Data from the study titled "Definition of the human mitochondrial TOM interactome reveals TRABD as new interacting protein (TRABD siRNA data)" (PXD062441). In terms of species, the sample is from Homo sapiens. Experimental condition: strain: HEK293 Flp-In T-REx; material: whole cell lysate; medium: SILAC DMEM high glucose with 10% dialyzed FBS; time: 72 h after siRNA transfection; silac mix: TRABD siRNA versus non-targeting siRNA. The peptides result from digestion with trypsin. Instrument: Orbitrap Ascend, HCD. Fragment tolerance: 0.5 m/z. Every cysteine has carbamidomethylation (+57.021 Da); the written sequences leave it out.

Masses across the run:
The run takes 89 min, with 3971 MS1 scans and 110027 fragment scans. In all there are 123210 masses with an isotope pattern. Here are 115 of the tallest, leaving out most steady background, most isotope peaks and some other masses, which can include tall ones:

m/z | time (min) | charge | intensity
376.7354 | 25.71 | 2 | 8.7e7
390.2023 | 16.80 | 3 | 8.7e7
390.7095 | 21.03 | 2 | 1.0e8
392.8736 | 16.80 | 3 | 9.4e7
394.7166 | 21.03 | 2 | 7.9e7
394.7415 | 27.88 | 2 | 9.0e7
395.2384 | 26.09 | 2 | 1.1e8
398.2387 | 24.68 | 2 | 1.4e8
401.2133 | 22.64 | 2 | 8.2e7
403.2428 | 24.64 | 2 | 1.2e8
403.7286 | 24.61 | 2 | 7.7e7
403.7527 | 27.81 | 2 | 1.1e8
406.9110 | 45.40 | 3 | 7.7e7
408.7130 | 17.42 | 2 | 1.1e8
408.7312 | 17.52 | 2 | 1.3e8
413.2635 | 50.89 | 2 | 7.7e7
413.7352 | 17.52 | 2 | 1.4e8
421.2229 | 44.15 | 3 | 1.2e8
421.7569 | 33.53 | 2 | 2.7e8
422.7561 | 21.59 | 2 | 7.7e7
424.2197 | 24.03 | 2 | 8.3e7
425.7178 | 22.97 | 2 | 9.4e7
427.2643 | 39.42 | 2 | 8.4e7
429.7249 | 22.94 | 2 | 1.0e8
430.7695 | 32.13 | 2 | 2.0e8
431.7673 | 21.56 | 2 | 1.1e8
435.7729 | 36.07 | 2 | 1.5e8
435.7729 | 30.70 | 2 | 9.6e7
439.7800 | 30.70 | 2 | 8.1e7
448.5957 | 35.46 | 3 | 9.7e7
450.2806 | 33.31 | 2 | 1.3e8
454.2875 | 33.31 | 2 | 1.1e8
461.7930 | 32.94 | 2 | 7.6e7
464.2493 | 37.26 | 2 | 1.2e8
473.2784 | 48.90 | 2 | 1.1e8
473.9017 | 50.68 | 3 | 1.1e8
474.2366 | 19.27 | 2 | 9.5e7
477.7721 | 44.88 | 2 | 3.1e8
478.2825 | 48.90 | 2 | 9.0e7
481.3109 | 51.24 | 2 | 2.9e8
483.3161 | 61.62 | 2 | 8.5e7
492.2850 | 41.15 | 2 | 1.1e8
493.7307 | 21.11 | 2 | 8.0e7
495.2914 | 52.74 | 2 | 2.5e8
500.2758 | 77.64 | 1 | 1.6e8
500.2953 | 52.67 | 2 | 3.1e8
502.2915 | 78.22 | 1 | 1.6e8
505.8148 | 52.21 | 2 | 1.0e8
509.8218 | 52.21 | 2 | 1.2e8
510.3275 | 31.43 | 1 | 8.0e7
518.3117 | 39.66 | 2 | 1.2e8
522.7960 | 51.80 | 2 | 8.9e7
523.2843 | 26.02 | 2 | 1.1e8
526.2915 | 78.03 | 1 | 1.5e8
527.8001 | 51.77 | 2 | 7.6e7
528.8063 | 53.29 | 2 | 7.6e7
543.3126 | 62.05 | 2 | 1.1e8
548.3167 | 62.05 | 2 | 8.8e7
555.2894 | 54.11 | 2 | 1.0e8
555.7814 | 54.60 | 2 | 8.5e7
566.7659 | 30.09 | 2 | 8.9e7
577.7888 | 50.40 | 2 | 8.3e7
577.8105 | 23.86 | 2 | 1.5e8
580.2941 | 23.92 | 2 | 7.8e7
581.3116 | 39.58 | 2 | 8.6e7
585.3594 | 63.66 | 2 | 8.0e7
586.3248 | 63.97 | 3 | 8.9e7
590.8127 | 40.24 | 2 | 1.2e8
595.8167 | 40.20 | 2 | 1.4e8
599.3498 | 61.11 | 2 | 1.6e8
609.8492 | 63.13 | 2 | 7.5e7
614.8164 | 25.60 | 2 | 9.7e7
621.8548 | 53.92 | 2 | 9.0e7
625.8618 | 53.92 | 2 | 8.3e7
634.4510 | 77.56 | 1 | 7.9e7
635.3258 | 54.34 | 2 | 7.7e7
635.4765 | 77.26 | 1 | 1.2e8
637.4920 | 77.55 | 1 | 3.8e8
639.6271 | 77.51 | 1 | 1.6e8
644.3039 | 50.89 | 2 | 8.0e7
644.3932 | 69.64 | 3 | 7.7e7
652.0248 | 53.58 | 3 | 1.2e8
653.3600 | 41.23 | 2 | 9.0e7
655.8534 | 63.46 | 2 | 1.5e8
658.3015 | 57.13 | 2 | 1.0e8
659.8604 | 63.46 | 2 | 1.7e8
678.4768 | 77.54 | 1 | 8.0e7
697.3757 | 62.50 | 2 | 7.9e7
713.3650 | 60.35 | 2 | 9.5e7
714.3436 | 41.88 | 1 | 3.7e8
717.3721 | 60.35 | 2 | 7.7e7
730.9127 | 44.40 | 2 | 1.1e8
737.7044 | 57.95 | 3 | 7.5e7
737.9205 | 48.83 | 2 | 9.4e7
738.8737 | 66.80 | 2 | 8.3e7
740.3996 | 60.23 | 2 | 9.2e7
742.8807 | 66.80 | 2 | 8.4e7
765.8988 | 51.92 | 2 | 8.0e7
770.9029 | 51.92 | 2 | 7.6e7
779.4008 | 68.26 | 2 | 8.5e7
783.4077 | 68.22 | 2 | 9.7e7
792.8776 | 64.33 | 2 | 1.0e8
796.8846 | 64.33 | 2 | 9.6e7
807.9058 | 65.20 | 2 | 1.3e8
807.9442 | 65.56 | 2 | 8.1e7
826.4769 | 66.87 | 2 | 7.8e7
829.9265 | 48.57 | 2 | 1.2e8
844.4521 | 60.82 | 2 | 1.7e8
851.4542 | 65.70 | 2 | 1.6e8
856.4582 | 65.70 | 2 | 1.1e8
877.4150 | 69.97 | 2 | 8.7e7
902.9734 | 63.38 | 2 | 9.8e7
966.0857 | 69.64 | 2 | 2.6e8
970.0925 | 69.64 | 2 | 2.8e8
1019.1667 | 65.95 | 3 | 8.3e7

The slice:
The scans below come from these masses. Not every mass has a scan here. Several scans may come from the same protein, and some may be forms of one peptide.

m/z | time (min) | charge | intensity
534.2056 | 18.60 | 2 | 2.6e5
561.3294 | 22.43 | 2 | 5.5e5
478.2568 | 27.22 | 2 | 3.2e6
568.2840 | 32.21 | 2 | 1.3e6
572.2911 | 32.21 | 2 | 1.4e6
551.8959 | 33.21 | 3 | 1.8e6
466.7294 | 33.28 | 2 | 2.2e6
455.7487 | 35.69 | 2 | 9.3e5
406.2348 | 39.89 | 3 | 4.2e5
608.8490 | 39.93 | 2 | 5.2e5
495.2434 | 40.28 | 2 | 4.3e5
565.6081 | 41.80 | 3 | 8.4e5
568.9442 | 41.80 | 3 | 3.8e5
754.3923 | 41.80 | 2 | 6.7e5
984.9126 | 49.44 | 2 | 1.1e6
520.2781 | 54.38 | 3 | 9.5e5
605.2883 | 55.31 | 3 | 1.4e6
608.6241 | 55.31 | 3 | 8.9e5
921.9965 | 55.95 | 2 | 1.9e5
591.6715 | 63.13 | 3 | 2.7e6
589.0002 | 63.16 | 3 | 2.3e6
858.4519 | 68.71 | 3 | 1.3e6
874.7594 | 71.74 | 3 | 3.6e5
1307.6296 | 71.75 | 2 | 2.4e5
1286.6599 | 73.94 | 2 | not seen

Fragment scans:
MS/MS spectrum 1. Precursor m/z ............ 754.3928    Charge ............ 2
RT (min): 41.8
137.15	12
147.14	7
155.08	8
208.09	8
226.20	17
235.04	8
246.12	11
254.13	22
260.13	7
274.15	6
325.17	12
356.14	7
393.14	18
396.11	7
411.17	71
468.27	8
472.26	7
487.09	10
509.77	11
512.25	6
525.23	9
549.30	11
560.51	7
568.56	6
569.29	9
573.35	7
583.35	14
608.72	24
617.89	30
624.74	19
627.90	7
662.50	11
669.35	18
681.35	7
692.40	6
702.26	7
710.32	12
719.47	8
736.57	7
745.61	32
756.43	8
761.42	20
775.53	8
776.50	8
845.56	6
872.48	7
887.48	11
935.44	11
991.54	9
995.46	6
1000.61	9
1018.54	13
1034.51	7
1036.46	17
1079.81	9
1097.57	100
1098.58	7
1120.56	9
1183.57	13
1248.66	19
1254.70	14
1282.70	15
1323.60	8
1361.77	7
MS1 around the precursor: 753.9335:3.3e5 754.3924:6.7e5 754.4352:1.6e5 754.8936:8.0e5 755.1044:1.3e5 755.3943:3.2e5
Assignment: CLHPLANETFVAK[Label:13C(6)15N(2)] (99%)
From: Four and a half LIM domains protein 1 (FHL1, Q13642)
What each peak is: 137.15 y1-H2O | 155.08 y1 | 208.09 y2-H2O | 226.20 y2 | 246.12 a2 | 274.15 b2 | 325.17 y3 | 393.14 b3-H2O | 411.17 b3 | 468.27 b8^2 | 472.26 y4 | 549.30 y10^2 | 573.35 y5 | 617.89 y11^2 | 692.40 b6 | 702.26 y6 | 745.61 parent-H2O^2 | 887.48 y8 | 935.44 b8 | 1000.61 y9 | 1018.54 b9-H2O | 1036.46 b9 | 1097.57 y10 | 1098.58 y10 isotope | 1183.57 b10 | 1282.70 b11

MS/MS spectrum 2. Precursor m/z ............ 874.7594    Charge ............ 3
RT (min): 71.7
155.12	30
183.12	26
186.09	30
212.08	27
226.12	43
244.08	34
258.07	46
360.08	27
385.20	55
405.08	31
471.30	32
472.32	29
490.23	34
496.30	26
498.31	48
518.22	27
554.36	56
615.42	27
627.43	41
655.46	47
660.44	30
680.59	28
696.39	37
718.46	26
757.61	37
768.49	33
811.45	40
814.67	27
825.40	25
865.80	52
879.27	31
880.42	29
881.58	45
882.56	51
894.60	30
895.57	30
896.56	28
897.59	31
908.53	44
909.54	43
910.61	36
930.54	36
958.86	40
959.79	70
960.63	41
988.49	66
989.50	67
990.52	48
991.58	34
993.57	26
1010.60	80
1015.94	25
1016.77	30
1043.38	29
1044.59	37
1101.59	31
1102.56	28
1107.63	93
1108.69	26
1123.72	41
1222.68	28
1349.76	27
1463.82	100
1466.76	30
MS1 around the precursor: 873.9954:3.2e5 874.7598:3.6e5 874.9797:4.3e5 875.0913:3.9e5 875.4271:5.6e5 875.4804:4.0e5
Assignment: FFQSFSDALIDEDPQAALEELTK[Label:13C(6)15N(2)] (99%)
From: Protein SGT1 homolog (SUGT1, Q9Y2Z0)
What each peak is: 155.12 y1 | 212.08 b3^2 | 498.31 y4 | 554.36 y10^2 | 627.43 y5 | 811.45 y7 | 882.56 y8 | 897.59 b16-H2O^2 | 930.54 b8 | 989.50 b18-H2O^2 | 993.57 y9-NH3 | 1010.60 y9 | 1043.38 b9 | 1107.63 y10 | 1108.69 y10 isotope | 1222.68 y11 | 1466.76 y13

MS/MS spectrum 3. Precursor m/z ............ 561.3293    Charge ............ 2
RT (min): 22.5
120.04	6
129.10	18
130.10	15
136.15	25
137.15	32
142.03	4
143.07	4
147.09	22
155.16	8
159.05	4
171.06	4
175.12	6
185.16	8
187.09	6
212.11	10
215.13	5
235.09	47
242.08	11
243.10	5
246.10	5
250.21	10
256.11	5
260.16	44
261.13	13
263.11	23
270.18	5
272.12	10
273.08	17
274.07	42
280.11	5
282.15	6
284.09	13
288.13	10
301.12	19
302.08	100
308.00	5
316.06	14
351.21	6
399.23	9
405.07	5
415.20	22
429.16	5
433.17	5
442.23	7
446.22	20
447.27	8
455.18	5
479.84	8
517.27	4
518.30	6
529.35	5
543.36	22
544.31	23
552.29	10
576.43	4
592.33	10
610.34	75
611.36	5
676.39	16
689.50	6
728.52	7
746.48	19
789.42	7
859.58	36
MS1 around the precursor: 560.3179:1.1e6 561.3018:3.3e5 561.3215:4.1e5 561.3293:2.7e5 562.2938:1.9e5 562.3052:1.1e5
Assignment: YVLK[Label:13C(6)15N(2)]PATEGK[Label:13C(6)15N(2)] (99%)
From: ATPase family AAA domain-containing protein 3A (ATAD3A, Q9NVI7) (or a close relative)
What each peak is: 137.15 y1-H2O | 155.16 y1 | 212.11 y2 | 235.09 a2 | 263.11 b2 | 442.23 y4 | 479.84 y9^2 | 552.29 parent-H2O^2 | 592.33 b5-NH3 or y6-H2O | 610.34 y6 | 611.36 y6 isotope | 728.52 y7-H2O | 746.48 y7 | 859.58 y8

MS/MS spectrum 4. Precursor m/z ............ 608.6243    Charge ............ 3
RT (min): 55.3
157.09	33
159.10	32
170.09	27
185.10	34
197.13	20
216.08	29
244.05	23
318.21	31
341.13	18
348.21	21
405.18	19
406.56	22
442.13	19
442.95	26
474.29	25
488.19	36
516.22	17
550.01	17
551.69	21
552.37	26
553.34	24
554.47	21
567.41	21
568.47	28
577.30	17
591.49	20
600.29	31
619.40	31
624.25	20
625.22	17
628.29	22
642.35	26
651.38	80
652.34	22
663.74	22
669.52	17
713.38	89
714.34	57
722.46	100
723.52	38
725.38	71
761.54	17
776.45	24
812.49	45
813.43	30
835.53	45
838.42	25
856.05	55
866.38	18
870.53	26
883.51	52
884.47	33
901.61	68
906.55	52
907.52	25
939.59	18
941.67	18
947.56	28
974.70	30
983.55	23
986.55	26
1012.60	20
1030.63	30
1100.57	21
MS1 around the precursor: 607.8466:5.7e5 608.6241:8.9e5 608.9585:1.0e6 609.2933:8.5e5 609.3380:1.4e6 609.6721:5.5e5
Assignment: INEMVHFDLPGQEER[Label:13C(6)15N(4)] (99%)
From: ATPase family AAA domain-containing protein 3A (ATAD3A, Q9NVI7)
What each peak is: 185.10 y1 | 442.95 y3 | 488.19 b4 | 619.40 y10^2 | 628.29 y5 | 725.38 y6 | 838.42 y7 | 856.05 y14^2 | 986.55 b8 | 1100.57 y9

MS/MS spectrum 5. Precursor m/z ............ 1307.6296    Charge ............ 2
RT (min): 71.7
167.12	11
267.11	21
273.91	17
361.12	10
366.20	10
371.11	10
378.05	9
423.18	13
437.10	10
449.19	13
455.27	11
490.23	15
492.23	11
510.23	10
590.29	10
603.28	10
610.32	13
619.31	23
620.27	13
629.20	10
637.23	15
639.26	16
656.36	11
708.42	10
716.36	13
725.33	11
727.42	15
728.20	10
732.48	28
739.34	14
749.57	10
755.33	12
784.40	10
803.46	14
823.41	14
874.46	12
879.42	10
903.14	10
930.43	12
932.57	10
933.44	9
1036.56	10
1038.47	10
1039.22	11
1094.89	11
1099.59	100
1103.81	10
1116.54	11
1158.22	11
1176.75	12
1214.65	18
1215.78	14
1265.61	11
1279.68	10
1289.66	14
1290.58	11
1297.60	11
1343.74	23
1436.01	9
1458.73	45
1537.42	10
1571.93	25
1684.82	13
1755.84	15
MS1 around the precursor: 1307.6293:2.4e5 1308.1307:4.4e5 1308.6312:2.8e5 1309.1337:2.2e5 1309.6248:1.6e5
Relative to scan 2, this peptide measures about 8.01 Da lighter. Recurring here: that scan's b8. Moved by the same mass: that scan's y4 to 490.23, y5 to 619.31, y7 to 803.46, y8 to 874.46, y10 to 1099.59.
Assignment: FFQSFSDALIDEDPQAALEELTK (99%)
From: Protein SGT1 homolog (SUGT1, Q9Y2Z0)
What each peak is: 267.11 a2 | 361.12 y3 | 423.18 b3 | 490.23 y4 | 492.23 b4-H2O | 510.23 b4 | 619.31 y5 | 639.26 b5-H2O | 716.36 a6 | 727.42 b6-NH3 | 732.48 y6 | 803.46 y7 | 874.46 y8 | 930.43 b8 | 1099.59 y10 | 1214.65 y11 | 1215.78 y11 isotope | 1343.74 y12 | 1458.73 y13 | 1684.82 y15 | 1755.84 y16

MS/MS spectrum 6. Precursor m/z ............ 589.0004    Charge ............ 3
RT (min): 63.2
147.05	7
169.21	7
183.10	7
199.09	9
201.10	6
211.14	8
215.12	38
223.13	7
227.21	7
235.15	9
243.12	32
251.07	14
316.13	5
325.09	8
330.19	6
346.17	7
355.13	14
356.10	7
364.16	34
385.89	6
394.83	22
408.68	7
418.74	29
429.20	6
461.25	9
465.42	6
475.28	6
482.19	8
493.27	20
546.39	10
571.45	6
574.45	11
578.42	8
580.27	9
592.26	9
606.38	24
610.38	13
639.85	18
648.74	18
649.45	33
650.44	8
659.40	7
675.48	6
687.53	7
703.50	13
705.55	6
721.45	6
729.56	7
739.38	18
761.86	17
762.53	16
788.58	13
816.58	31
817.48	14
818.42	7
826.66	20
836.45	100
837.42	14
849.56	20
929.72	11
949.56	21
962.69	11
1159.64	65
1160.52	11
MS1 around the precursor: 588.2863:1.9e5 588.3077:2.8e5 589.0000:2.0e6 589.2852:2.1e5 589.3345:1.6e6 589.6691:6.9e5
Assignment: LELLHPIIPEQSTFK (99%)
From: Protein SGT1 homolog (SUGT1, Q9Y2Z0)
What each peak is: 147.05 y1 | 215.12 a2 | 235.15 b4^2 | 243.12 b2 | 408.68 b7^2 | 418.74 y7^2 | 465.42 b8^2 | 475.28 y8^2 | 482.19 y4 | 571.45 y10-H2O^2 | 578.42 b10^2 or a5 | 580.27 y10^2 | 592.26 y5-H2O | 606.38 b5 | 610.38 y5 | 639.85 y11-H2O^2 | 648.74 y11^2 | 675.48 a6 | 703.50 b6 | 705.55 y12^2 | 721.45 y6-H2O | 739.38 y6 | 761.86 y13^2 | 816.58 b7 | 817.48 b7 isotope | 826.66 y14^2 | 836.45 y7 | 837.42 y7 isotope | 929.72 b8 | 949.56 y8 | 1159.64 y10 | 1160.52 y10 isotope

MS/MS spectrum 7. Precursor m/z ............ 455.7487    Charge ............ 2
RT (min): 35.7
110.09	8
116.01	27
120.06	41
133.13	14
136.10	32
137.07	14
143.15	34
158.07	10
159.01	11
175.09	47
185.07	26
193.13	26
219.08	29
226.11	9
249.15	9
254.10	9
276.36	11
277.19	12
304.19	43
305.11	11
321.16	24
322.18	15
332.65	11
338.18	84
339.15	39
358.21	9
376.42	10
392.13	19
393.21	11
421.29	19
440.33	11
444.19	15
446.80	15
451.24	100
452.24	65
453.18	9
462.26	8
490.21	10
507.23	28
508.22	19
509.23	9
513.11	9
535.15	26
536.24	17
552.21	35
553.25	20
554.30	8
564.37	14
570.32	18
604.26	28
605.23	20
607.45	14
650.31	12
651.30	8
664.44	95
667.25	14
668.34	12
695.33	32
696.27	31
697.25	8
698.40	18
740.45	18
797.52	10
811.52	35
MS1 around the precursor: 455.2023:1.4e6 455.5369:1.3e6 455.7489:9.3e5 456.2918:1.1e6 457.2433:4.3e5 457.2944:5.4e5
Assignment: VFGWVHR[Label:13C(6)15N(4)] (99%)
From: Asparagine--tRNA ligase, cytoplasmic (NARS1, O43776)
What each peak is: 110.09 immonium H | 120.06 immonium F | 159.01 immonium W | 185.07 y1 | 219.08 a2 | 276.36 a3 | 421.29 y3 | 446.80 parent-H2O^2 | 490.21 b4 | 607.45 y4 | 664.44 y5 | 811.52 y6

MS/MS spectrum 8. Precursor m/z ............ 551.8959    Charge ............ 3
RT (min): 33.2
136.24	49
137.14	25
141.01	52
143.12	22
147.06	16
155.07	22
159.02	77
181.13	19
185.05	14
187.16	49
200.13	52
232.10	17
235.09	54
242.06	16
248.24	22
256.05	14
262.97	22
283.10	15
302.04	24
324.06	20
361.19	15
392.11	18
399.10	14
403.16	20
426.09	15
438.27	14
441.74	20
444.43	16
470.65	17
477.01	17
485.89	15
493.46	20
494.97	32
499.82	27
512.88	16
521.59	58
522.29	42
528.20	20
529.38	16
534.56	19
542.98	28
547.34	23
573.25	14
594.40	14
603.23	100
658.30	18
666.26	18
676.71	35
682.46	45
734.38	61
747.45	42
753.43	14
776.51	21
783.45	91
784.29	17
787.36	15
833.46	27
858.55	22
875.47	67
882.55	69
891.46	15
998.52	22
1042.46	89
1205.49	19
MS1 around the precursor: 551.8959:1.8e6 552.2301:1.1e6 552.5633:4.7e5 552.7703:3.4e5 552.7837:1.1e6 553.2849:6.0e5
Assignment: GEDFYCVTCHETK[Label:13C(6)15N(2)] (99%)
From: Four and a half LIM domains protein 1 (FHL1, Q13642)
What each peak is: 136.24 immonium Y | 155.07 y1 | 159.02 a2 | 187.16 b2 | 256.05 y2 or y6-H2O^3 | 302.04 b3 | 392.11 y6^2 | 441.74 y7^2 | 521.59 y8^2 | 522.29 y4 | 594.40 b5-H2O or y9-H2O^2 | 603.23 y9^2 | 676.71 y10^2 | 682.46 y5 | 734.38 y11^2 | 783.45 y6 | 784.29 y6 isotope | 882.55 y7 | 1042.46 y8 | 1205.49 y9

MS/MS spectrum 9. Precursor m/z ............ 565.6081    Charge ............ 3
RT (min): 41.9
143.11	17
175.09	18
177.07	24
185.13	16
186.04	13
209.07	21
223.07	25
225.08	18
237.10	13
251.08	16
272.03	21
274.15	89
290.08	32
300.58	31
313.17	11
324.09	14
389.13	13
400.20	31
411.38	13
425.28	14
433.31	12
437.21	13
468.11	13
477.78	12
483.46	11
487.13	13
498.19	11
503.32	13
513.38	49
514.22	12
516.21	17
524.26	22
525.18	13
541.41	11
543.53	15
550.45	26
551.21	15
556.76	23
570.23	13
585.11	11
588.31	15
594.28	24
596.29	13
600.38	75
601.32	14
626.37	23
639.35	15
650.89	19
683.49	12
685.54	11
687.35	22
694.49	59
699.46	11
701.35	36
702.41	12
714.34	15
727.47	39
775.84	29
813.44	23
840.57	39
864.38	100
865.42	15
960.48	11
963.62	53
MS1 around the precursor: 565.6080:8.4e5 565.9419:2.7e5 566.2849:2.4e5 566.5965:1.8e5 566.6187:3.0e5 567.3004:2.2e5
Assignment: GSYSLSHVYTPNDVR (99%)
From: Beta-hexosaminidase subunit beta (HEXB, P07686)
What each peak is: 175.09 y1 | 274.15 y2 | 290.08 b3-H2O | 300.58 y5^2 | 389.13 y3 | 498.19 b9^2 | 503.32 y4 | 594.28 y10^2 | 600.38 y5 | 601.32 y5 isotope | 650.89 y11^2 | 694.49 y12^2 | 701.35 y6 | 702.41 y6 isotope | 714.34 b7-H2O | 775.84 y13^2 | 864.38 y7 | 865.42 y7 isotope | 963.62 y8

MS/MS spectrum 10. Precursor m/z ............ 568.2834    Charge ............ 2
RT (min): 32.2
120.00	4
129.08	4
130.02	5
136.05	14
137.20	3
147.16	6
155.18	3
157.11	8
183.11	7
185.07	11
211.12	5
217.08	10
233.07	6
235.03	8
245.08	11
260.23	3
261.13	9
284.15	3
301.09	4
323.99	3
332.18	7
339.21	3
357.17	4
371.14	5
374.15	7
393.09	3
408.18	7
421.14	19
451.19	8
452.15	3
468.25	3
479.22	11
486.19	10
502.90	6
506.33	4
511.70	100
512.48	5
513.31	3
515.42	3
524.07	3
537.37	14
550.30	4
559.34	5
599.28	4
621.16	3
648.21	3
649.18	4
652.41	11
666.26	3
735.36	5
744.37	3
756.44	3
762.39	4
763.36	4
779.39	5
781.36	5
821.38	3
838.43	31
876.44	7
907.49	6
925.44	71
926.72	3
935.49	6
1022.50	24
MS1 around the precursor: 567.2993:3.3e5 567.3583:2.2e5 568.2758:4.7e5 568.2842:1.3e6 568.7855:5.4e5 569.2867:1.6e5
Assignment: LPSGEDYNLK (99%)
From: Protein SGT1 homolog (SUGT1, Q9Y2Z0)
What each peak is: 129.08 y1-H2O | 130.02 y1-NH3 | 136.05 immonium Y | 147.16 y1 | 183.11 a2 | 211.12 b2 | 260.23 y2 | 357.17 y3-NH3 | 374.15 y3 | 511.70 y9^2 | 537.37 y4 | 559.34 parent-H2O^2 | 599.28 b6 | 652.41 y5 | 744.37 b7-H2O | 762.39 b7 | 763.36 y6-H2O | 781.36 y6 | 821.38 y7-NH3 | 838.43 y7 | 876.44 b8 | 907.49 y8-H2O | 925.44 y8 | 1022.50 y9

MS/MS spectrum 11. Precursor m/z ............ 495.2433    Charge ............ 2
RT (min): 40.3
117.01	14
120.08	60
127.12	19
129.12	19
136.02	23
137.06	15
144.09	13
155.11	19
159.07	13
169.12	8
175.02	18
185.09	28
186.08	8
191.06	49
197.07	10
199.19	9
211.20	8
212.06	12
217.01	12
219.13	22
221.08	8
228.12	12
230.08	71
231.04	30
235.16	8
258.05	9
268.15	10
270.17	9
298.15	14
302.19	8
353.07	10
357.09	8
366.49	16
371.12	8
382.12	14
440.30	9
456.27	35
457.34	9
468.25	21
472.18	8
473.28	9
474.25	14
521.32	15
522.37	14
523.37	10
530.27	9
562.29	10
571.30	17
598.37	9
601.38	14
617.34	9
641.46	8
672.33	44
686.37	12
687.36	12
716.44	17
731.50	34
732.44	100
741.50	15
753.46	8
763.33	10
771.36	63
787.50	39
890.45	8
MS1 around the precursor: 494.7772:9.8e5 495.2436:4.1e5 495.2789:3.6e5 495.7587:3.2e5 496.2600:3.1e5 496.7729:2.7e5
Assignment: AFVTDWDK[Label:13C(6)15N(2)] (99%)
From: ATPase family AAA domain-containing protein 3A (ATAD3A, Q9NVI7)
What each peak is: 120.08 immonium F | 155.11 y1 | 159.07 immonium W | 191.06 a2 | 219.13 b2 | 270.17 y2 | 456.27 y3 | 457.34 y3 isotope | 571.30 y4 | 672.33 y5 | 753.46 y6-H2O | 771.36 y6

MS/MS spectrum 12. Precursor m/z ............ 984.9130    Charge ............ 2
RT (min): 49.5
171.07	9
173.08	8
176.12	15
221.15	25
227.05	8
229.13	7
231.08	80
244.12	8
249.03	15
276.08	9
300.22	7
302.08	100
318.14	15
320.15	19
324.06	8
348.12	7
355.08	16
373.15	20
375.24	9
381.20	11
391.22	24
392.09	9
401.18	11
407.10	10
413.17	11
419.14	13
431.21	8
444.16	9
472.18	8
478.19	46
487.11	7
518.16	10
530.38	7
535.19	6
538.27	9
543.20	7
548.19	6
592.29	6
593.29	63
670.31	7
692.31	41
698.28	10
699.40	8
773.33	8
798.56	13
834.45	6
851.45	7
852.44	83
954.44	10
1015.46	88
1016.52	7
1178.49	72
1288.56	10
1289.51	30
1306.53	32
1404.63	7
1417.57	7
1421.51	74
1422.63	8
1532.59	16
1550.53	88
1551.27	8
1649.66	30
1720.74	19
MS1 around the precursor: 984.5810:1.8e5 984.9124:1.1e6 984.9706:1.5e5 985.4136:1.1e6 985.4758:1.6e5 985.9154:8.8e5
Assignment: FTAVEDQYYCVDCYK[Label:13C(6)15N(2)] (99%)
From: Four and a half LIM domains protein 1 (FHL1, Q13642)
What each peak is: 221.15 a2 | 231.08 b2-H2O | 249.03 b2 | 300.22 y2-H2O | 302.08 b3-H2O | 318.14 y2 | 320.15 b3 | 391.22 a4 | 401.18 b4-H2O | 419.14 b4 | 478.19 y3 | 530.38 b5-H2O | 548.19 b5 | 593.29 y4 | 692.31 y5 | 773.33 b7-H2O | 834.45 y6-H2O | 852.44 y6 | 954.44 b8 | 1015.46 y7 | 1016.52 y7 isotope | 1178.49 y8 | 1288.56 y9-H2O | 1289.51 y9-NH3 | 1306.53 y9 | 1404.63 y10-NH3 | 1421.51 y10 | 1422.63 y10 isotope | 1532.59 y11-H2O | 1550.53 y11 | 1649.66 y12 | 1720.74 y13

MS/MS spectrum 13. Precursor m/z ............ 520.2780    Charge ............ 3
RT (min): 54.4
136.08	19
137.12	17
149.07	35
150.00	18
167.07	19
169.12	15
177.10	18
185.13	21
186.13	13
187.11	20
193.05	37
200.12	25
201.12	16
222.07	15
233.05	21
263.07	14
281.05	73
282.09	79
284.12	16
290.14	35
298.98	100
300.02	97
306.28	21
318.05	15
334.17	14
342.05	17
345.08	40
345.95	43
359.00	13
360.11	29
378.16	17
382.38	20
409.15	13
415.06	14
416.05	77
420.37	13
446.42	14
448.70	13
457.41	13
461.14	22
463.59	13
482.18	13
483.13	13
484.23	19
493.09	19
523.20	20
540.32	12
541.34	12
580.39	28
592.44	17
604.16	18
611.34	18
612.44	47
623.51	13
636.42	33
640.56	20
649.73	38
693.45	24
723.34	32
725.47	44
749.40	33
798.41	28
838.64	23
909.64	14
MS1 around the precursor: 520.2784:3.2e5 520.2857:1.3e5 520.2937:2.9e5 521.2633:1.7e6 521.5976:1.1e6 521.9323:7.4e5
Assignment: IFDSEEILAGYK[Label:13C(6)15N(2)]R[Label:13C(6)15N(4)] (99%)
From: Asparagine--tRNA ligase, cytoplasmic (NARS1, O43776)
What each peak is: 136.08 immonium Y | 185.13 y1 | 484.23 y3 or y8^2 | 541.34 y4 | 592.44 y10^2 or b5 | 612.44 y5 | 649.73 y11^2 | 723.34 y12^2 | 725.47 y6 | 838.64 y7

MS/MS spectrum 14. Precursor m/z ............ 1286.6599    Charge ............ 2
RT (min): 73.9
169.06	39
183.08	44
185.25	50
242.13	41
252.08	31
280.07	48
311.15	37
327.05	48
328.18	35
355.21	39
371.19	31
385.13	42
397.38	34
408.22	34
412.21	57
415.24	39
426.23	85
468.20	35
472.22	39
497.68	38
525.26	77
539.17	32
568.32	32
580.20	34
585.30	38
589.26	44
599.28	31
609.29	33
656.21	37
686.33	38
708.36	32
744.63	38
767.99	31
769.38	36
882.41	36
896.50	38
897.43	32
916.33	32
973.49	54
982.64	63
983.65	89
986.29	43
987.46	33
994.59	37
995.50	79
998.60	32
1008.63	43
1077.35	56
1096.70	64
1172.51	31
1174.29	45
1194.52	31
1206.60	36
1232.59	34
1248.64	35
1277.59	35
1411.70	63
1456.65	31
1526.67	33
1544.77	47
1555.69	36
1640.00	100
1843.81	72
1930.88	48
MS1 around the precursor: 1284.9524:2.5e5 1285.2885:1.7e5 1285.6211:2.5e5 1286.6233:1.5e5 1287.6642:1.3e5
Assignment: LTTVLNSGFLDEWLTLEDVPSGR[Label:13C(6)15N(4)] (99%)
From: Extended synaptotagmin-1 (ESYT1, Q9BSJ8)
What each peak is: 185.25 y1 | 242.13 y2 | 415.24 b4 | 426.23 y4 | 525.26 y5 | 769.38 y7 | 882.41 y8 | 983.65 y9 | 1096.70 y10 | 1277.59 parent-H2O^2 | 1411.70 y12 | 1526.67 y13 | 1640.00 y14 | 1843.81 y16 | 1930.88 y17

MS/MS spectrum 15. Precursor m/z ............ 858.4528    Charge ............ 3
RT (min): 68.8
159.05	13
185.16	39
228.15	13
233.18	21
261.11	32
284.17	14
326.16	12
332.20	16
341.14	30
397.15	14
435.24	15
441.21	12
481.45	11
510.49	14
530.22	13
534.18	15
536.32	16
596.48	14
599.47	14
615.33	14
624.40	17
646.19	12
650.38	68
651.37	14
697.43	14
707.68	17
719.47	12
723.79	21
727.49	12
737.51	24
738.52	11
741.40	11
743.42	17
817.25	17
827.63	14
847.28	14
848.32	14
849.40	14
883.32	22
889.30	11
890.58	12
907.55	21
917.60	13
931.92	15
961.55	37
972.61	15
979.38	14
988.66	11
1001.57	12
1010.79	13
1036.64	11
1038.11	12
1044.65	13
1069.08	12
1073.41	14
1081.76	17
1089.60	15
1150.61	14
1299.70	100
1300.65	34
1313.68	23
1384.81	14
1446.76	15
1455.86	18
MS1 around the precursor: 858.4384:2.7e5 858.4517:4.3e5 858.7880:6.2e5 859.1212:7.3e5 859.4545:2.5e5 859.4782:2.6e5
Assignment: VLQASVLDDWFPLQGGQGQVHLR[Label:13C(6)15N(4)] (99%)
From: Extended synaptotagmin-1 (ESYT1, Q9BSJ8)
What each peak is: 159.05 immonium W | 185.16 y1 | 341.14 b3 | 435.24 y3 | 481.45 y9^2 | 650.38 y12^2 | 719.47 y6 | 723.79 y13^2 | 817.25 y14^2 | 931.92 y16^2 | 961.55 y9 | 988.66 y17^2 | 1038.11 y18^2 | 1081.76 y19^2 | 1089.60 y10 | 1299.70 y12 | 1300.65 y12 isotope | 1446.76 y13

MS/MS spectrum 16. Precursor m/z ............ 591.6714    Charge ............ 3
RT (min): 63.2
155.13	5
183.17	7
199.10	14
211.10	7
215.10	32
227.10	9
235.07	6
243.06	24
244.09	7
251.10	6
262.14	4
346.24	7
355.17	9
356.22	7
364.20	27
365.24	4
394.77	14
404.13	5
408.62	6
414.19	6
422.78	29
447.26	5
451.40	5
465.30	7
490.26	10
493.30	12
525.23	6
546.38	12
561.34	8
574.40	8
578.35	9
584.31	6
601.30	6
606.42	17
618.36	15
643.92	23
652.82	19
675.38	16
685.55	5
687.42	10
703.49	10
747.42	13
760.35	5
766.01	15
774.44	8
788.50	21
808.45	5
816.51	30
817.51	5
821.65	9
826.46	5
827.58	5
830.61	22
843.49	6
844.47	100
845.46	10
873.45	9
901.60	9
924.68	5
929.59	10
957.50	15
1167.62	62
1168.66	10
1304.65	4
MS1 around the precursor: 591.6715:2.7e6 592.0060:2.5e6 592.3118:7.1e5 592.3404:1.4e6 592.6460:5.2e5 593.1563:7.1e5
Relative to scan 6, the neutral mass is about 8.01 Da heavier. Shared peaks include scan 6's b2, b5, b6, b7, b8 and b8^2. Shifted by that mass: scan 6's y1 to 155.13, y4 to 490.26, y5 to 618.36, y6 to 747.42, y7 to 844.47.
Assignment: LELLHPIIPEQSTFK[Label:13C(6)15N(2)] (99%)
From: Protein SGT1 homolog (SUGT1, Q9Y2Z0)
What each peak is: 155.13 y1 | 215.10 a2 | 243.06 b2 | 422.78 y7^2 | 451.40 b4-H2O | 465.30 b8^2 | 490.26 y4 | 578.35 b10^2 or a5 | 584.31 y10^2 | 601.30 y5-NH3 | 606.42 b5 | 618.36 y5 | 643.92 y11-H2O^2 | 652.82 y11^2 | 703.49 b6 | 747.42 y6 | 766.01 y13^2 | 816.51 b7 | 817.51 b7 isotope | 821.65 y14-H2O^2 | 826.46 y7-H2O | 830.61 y14^2 | 844.47 y7 | 845.46 y7 isotope | 929.59 b8 | 957.50 y8 | 1167.62 y10 | 1168.66 y10 isotope | 1304.65 y11

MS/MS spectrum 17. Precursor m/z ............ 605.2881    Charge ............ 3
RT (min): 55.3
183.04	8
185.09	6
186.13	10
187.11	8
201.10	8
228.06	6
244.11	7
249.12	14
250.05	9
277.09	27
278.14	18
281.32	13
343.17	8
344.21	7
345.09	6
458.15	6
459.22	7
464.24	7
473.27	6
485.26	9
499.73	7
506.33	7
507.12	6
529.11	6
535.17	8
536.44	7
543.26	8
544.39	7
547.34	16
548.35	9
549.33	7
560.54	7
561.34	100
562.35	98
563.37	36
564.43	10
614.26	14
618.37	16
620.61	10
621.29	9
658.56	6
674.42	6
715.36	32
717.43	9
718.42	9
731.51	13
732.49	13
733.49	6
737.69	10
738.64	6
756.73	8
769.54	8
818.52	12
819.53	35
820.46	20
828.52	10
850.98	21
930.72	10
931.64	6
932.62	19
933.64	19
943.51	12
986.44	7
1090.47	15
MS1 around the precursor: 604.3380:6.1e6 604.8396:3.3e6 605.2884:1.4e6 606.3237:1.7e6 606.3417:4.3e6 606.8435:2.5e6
Compared with scan 4, the neutral mass is about 10.01 Da lighter. The peaks in common include scan 4's b8. Shifted by that mass, divided by the ion's charge: scan 4's y5 to 618.37, y6 to 715.36, y7 to 828.52, y9 to 1090.47, y10^2 to 614.26.
Assignment: INEMVHFDLPGQEER (99%)
From: ATPase family AAA domain-containing protein 3A (ATAD3A, Q9NVI7)
What each peak is: 228.06 b2 | 281.32 y4^2 | 543.26 y4-H2O | 561.34 y4 | 614.26 y10^2 | 618.37 y5 | 715.36 y6 | 828.52 y7 | 850.98 y14^2 | 943.51 y8 | 986.44 b8 | 1090.47 y9

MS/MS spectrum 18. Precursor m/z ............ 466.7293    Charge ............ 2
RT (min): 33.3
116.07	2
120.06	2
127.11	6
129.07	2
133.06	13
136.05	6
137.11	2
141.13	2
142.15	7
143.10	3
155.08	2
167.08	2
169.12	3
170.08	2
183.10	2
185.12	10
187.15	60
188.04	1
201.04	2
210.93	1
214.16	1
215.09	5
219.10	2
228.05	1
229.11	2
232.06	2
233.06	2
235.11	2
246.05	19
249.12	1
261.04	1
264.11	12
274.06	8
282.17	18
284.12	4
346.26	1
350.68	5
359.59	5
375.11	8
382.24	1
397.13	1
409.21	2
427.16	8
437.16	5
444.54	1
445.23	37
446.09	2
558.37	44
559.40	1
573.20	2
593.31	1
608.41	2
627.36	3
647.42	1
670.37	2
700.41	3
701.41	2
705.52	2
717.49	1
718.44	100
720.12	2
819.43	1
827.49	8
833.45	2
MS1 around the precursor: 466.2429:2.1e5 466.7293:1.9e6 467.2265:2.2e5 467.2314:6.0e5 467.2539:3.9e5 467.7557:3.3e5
Assignment: DVCLYPR[Label:13C(6)15N(4)] (99%)
From: Asparagine--tRNA ligase, cytoplasmic (NARS1, O43776)
What each peak is: 136.05 immonium Y | 167.08 y1-H2O | 185.12 y1 | 187.15 a2 | 215.09 b2 | 264.11 y2-H2O | 282.17 y2 | 359.59 y5^2 | 375.11 b3 | 427.16 y3-H2O | 445.23 y3 | 446.09 y3 isotope | 558.37 y4 | 559.40 y4 isotope | 700.41 y5-H2O | 718.44 y5

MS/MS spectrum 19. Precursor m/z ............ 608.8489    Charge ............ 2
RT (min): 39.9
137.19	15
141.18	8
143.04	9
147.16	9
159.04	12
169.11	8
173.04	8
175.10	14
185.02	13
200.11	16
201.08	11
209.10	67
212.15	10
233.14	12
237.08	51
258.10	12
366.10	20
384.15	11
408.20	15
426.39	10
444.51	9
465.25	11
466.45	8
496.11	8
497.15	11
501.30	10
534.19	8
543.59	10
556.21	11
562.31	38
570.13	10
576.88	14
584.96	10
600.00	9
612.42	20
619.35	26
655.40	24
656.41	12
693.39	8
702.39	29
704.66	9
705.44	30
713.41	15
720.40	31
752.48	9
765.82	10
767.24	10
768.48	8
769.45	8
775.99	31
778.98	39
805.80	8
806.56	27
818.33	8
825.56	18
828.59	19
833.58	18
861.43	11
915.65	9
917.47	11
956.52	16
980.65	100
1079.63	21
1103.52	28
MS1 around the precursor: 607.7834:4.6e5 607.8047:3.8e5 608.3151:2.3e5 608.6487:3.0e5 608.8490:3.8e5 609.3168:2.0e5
Assignment: HVFLTGPPGVGK[Label:13C(6)15N(2)] (99%)
From: Cancer-related nucleoside-triphosphatase (NTPCR, Q9BSD7)
What each peak is: 137.19 y1-H2O | 209.10 a2 | 212.15 y2 | 237.08 b2 | 366.10 b3-H2O | 384.15 b3 | 465.25 y5 | 497.15 b4 | 562.31 y6 | 600.00 parent-H2O^2 | 619.35 y7 | 655.40 b6 | 656.41 b6 isotope | 702.39 y8-H2O | 720.40 y8 | 752.48 b7 | 833.58 y9 | 980.65 y10 | 1079.63 y11

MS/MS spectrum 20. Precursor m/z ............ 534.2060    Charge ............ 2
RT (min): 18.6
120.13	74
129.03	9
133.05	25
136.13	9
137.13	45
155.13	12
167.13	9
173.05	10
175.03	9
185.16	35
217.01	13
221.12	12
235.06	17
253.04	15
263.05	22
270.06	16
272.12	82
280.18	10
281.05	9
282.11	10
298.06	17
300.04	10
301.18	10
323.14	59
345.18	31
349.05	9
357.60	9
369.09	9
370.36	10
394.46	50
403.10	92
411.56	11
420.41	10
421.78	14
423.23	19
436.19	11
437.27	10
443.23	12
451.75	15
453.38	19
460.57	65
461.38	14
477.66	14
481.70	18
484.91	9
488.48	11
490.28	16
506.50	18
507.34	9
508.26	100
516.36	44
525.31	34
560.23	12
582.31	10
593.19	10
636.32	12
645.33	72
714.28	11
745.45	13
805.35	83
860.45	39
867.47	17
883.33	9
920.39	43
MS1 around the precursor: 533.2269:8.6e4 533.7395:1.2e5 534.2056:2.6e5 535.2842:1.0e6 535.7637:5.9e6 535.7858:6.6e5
Assignment: FDCHYCR[Label:13C(6)15N(4)] (99%)
From: Four and a half LIM domains protein 1 (FHL1, Q13642)
What each peak is: 136.13 immonium Y | 167.13 y1-H2O | 185.16 y1 | 235.06 a2 | 263.05 b2 | 323.14 y4^2 | 345.18 y2 | 403.10 y5^2 | 423.23 b3 | 460.57 y6^2 | 490.28 y3-H2O | 508.26 y3 | 525.31 parent-H2O^2 | 560.23 b4 | 645.33 y4 | 805.35 y5 | 883.33 b6 | 920.39 y6

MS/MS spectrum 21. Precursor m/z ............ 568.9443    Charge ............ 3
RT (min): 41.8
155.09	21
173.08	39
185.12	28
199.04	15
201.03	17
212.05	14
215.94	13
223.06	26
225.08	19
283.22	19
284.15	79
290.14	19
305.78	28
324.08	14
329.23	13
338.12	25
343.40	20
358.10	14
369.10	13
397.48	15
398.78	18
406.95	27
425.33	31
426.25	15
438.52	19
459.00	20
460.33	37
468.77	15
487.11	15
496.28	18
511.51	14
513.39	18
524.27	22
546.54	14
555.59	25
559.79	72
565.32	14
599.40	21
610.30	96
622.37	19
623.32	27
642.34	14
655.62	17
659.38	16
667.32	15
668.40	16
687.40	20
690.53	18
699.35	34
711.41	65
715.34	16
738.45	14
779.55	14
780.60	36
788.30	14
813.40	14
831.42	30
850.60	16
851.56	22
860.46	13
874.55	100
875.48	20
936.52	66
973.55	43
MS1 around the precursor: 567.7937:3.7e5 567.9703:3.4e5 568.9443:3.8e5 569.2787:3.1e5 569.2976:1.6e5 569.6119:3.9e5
Compared with scan 9, the neutral mass is about 10.01 Da heavier. Moved by the same mass, divided by the ion's charge: scan 9's y1 to 185.12, y2 to 284.15, y4 to 513.39, y5 to 610.30, y5^2 to 305.78.
Assignment: GSYSLSHVYTPNDVR[Label:13C(6)15N(4)] (99%)
From: Beta-hexosaminidase subunit beta (HEXB, P07686)
What each peak is: 185.12 y1 | 284.15 y2 | 290.14 b3-H2O | 305.78 y5^2 | 496.28 y4-NH3 | 513.39 y4 | 599.40 y10^2 | 610.30 y5 | 699.35 y12^2 | 711.41 y6 | 813.40 b8-H2O | 831.42 b8 | 874.55 y7 | 875.48 y7 isotope | 973.55 y8

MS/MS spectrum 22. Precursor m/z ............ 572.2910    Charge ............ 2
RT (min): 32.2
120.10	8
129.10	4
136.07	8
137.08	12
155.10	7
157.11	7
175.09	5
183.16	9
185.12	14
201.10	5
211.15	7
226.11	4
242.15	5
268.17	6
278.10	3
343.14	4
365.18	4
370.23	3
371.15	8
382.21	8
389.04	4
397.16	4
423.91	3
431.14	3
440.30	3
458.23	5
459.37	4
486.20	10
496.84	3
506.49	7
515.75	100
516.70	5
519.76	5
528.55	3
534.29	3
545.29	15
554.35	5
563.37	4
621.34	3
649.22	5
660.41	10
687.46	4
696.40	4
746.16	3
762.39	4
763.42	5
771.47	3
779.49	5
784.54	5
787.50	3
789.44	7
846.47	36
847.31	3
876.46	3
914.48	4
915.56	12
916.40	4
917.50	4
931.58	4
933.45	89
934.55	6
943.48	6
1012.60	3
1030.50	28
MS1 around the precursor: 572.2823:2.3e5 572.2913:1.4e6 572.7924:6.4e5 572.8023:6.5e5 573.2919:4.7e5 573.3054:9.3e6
Relative to scan 10, the neutral mass is about 8.02 Da heavier. The peaks in common include that scan's b2, b7 and b8. Shifted by that mass: scan 10's y1 to 155.10, y2 to 268.17, y3 to 382.21, y4 to 545.29, y5 to 660.41.
Assignment: LPSGEDYNLK[Label:13C(6)15N(2)] (99%)
From: Protein SGT1 homolog (SUGT1, Q9Y2Z0)
What each peak is: 136.07 immonium Y | 137.08 y1-H2O | 155.10 y1 | 183.16 a2 | 211.15 b2 | 268.17 y2 | 365.18 y3-NH3 | 382.21 y3 | 515.75 y9^2 | 545.29 y4 | 660.41 y5 | 762.39 b7 | 771.47 y6-H2O | 789.44 y6 | 846.47 y7 | 847.31 y7 isotope | 876.46 b8 | 915.56 y8-H2O | 933.45 y8 | 934.55 y8 isotope | 1030.50 y9

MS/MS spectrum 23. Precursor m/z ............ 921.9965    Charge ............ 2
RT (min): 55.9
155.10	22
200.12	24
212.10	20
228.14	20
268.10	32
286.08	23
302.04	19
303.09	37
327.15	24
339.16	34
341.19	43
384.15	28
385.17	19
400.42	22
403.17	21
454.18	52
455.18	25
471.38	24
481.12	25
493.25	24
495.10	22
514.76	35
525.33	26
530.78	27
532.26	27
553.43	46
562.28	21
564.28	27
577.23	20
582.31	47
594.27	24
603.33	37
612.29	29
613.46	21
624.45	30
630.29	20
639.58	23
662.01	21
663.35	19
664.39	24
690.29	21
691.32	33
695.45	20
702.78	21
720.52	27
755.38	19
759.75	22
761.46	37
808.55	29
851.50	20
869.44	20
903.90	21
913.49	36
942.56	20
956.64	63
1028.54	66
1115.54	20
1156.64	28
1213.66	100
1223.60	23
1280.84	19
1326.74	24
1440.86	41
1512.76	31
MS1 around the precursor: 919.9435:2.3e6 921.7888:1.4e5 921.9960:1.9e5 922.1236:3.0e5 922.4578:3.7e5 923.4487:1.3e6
Assignment: TTTVNIGSISTADGSALVK[Label:13C(6)15N(2)] (98%)
From: Exosome complex component RRP43 (EXOSC8, Q96B26)
What each peak is: 155.10 y1 | 286.08 b3-H2O | 403.17 b4 | 525.33 y5 | 564.28 y6-H2O | 582.31 y6 | 612.29 b6-H2O | 630.29 b6 | 851.50 y9-H2O | 869.44 y9 | 956.64 y10 | 1156.64 y12 | 1213.66 y13 | 1326.74 y14 | 1440.86 y15

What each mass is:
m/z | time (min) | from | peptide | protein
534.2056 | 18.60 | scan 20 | FDCHYCR[Label:13C(6)15N(4)] | FHL1
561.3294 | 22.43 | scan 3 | YVLK[Label:13C(6)15N(2)]PATEGK[Label:13C(6)15N(2)] | ATAD3A (or a close relative)
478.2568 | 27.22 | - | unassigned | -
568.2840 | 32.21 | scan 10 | LPSGEDYNLK | SUGT1
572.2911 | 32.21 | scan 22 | LPSGEDYNLK[Label:13C(6)15N(2)] | SUGT1
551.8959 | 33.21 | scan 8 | GEDFYCVTCHETK[Label:13C(6)15N(2)] | FHL1
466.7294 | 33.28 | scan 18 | DVCLYPR[Label:13C(6)15N(4)] | NARS1
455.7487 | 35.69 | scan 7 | VFGWVHR[Label:13C(6)15N(4)] | NARS1
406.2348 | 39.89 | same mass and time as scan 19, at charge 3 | HVFLTGPPGVGK[Label:13C(6)15N(2)] | NTPCR
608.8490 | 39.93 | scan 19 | HVFLTGPPGVGK[Label:13C(6)15N(2)] | NTPCR
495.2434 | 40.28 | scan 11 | AFVTDWDK[Label:13C(6)15N(2)] | ATAD3A
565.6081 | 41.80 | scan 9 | GSYSLSHVYTPNDVR | HEXB
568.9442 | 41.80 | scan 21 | GSYSLSHVYTPNDVR[Label:13C(6)15N(4)] | HEXB
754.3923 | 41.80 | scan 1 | CLHPLANETFVAK[Label:13C(6)15N(2)] | FHL1
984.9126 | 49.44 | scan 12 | FTAVEDQYYCVDCYK[Label:13C(6)15N(2)] | FHL1
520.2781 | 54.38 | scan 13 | IFDSEEILAGYK[Label:13C(6)15N(2)]R[Label:13C(6)15N(4)] | NARS1
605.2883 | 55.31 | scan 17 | INEMVHFDLPGQEER | ATAD3A
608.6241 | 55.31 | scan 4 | INEMVHFDLPGQEER[Label:13C(6)15N(4)] | ATAD3A
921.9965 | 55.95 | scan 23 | TTTVNIGSISTADGSALVK[Label:13C(6)15N(2)] | EXOSC8
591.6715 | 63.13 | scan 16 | LELLHPIIPEQSTFK[Label:13C(6)15N(2)] | SUGT1
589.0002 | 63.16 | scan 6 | LELLHPIIPEQSTFK | SUGT1
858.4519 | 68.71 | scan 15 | VLQASVLDDWFPLQGGQGQVHLR[Label:13C(6)15N(4)] | ESYT1
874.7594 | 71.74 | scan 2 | FFQSFSDALIDEDPQAALEELTK[Label:13C(6)15N(2)] | SUGT1
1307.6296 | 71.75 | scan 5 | FFQSFSDALIDEDPQAALEELTK | SUGT1
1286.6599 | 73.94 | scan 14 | LTTVLNSGFLDEWLTLEDVPSGR[Label:13C(6)15N(4)] | ESYT1

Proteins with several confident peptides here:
- Scans 1, 8, 12 and 20: 4 peptides of Four and a half LIM domains protein 1 (FHL1, Q13642). These scans cover residues 5-11, 71-83, 145-157 and 200-214 of its 323 residues.
- Scans 2, 5, 6, 10, 16 and 22: 3 peptides of Protein SGT1 homolog (SUGT1, Q9Y2Z0). These scans cover residues 14-36 and 212-236 of its 365 residues.
- Scans 3, 4, 11 and 17: 3 peptides of ATPase family AAA domain-containing protein 3A (ATAD3A, Q9NVI7). These scans cover residues 239-246, 467-481 and 492-501 of its 586 residues. 1 of the peptides could also come from a close relative.
- Scans 7, 13 and 18: 3 peptides of Asparagine--tRNA ligase, cytoplasmic (NARS1, O43776). These scans cover residues 130-136, 479-491 and 535-541 of its 548 residues.
- Scans 14 and 15: 2 peptides of Extended synaptotagmin-1 (ESYT1, Q9BSJ8). These scans cover residues 423-445 and 738-760 of its 1104 residues.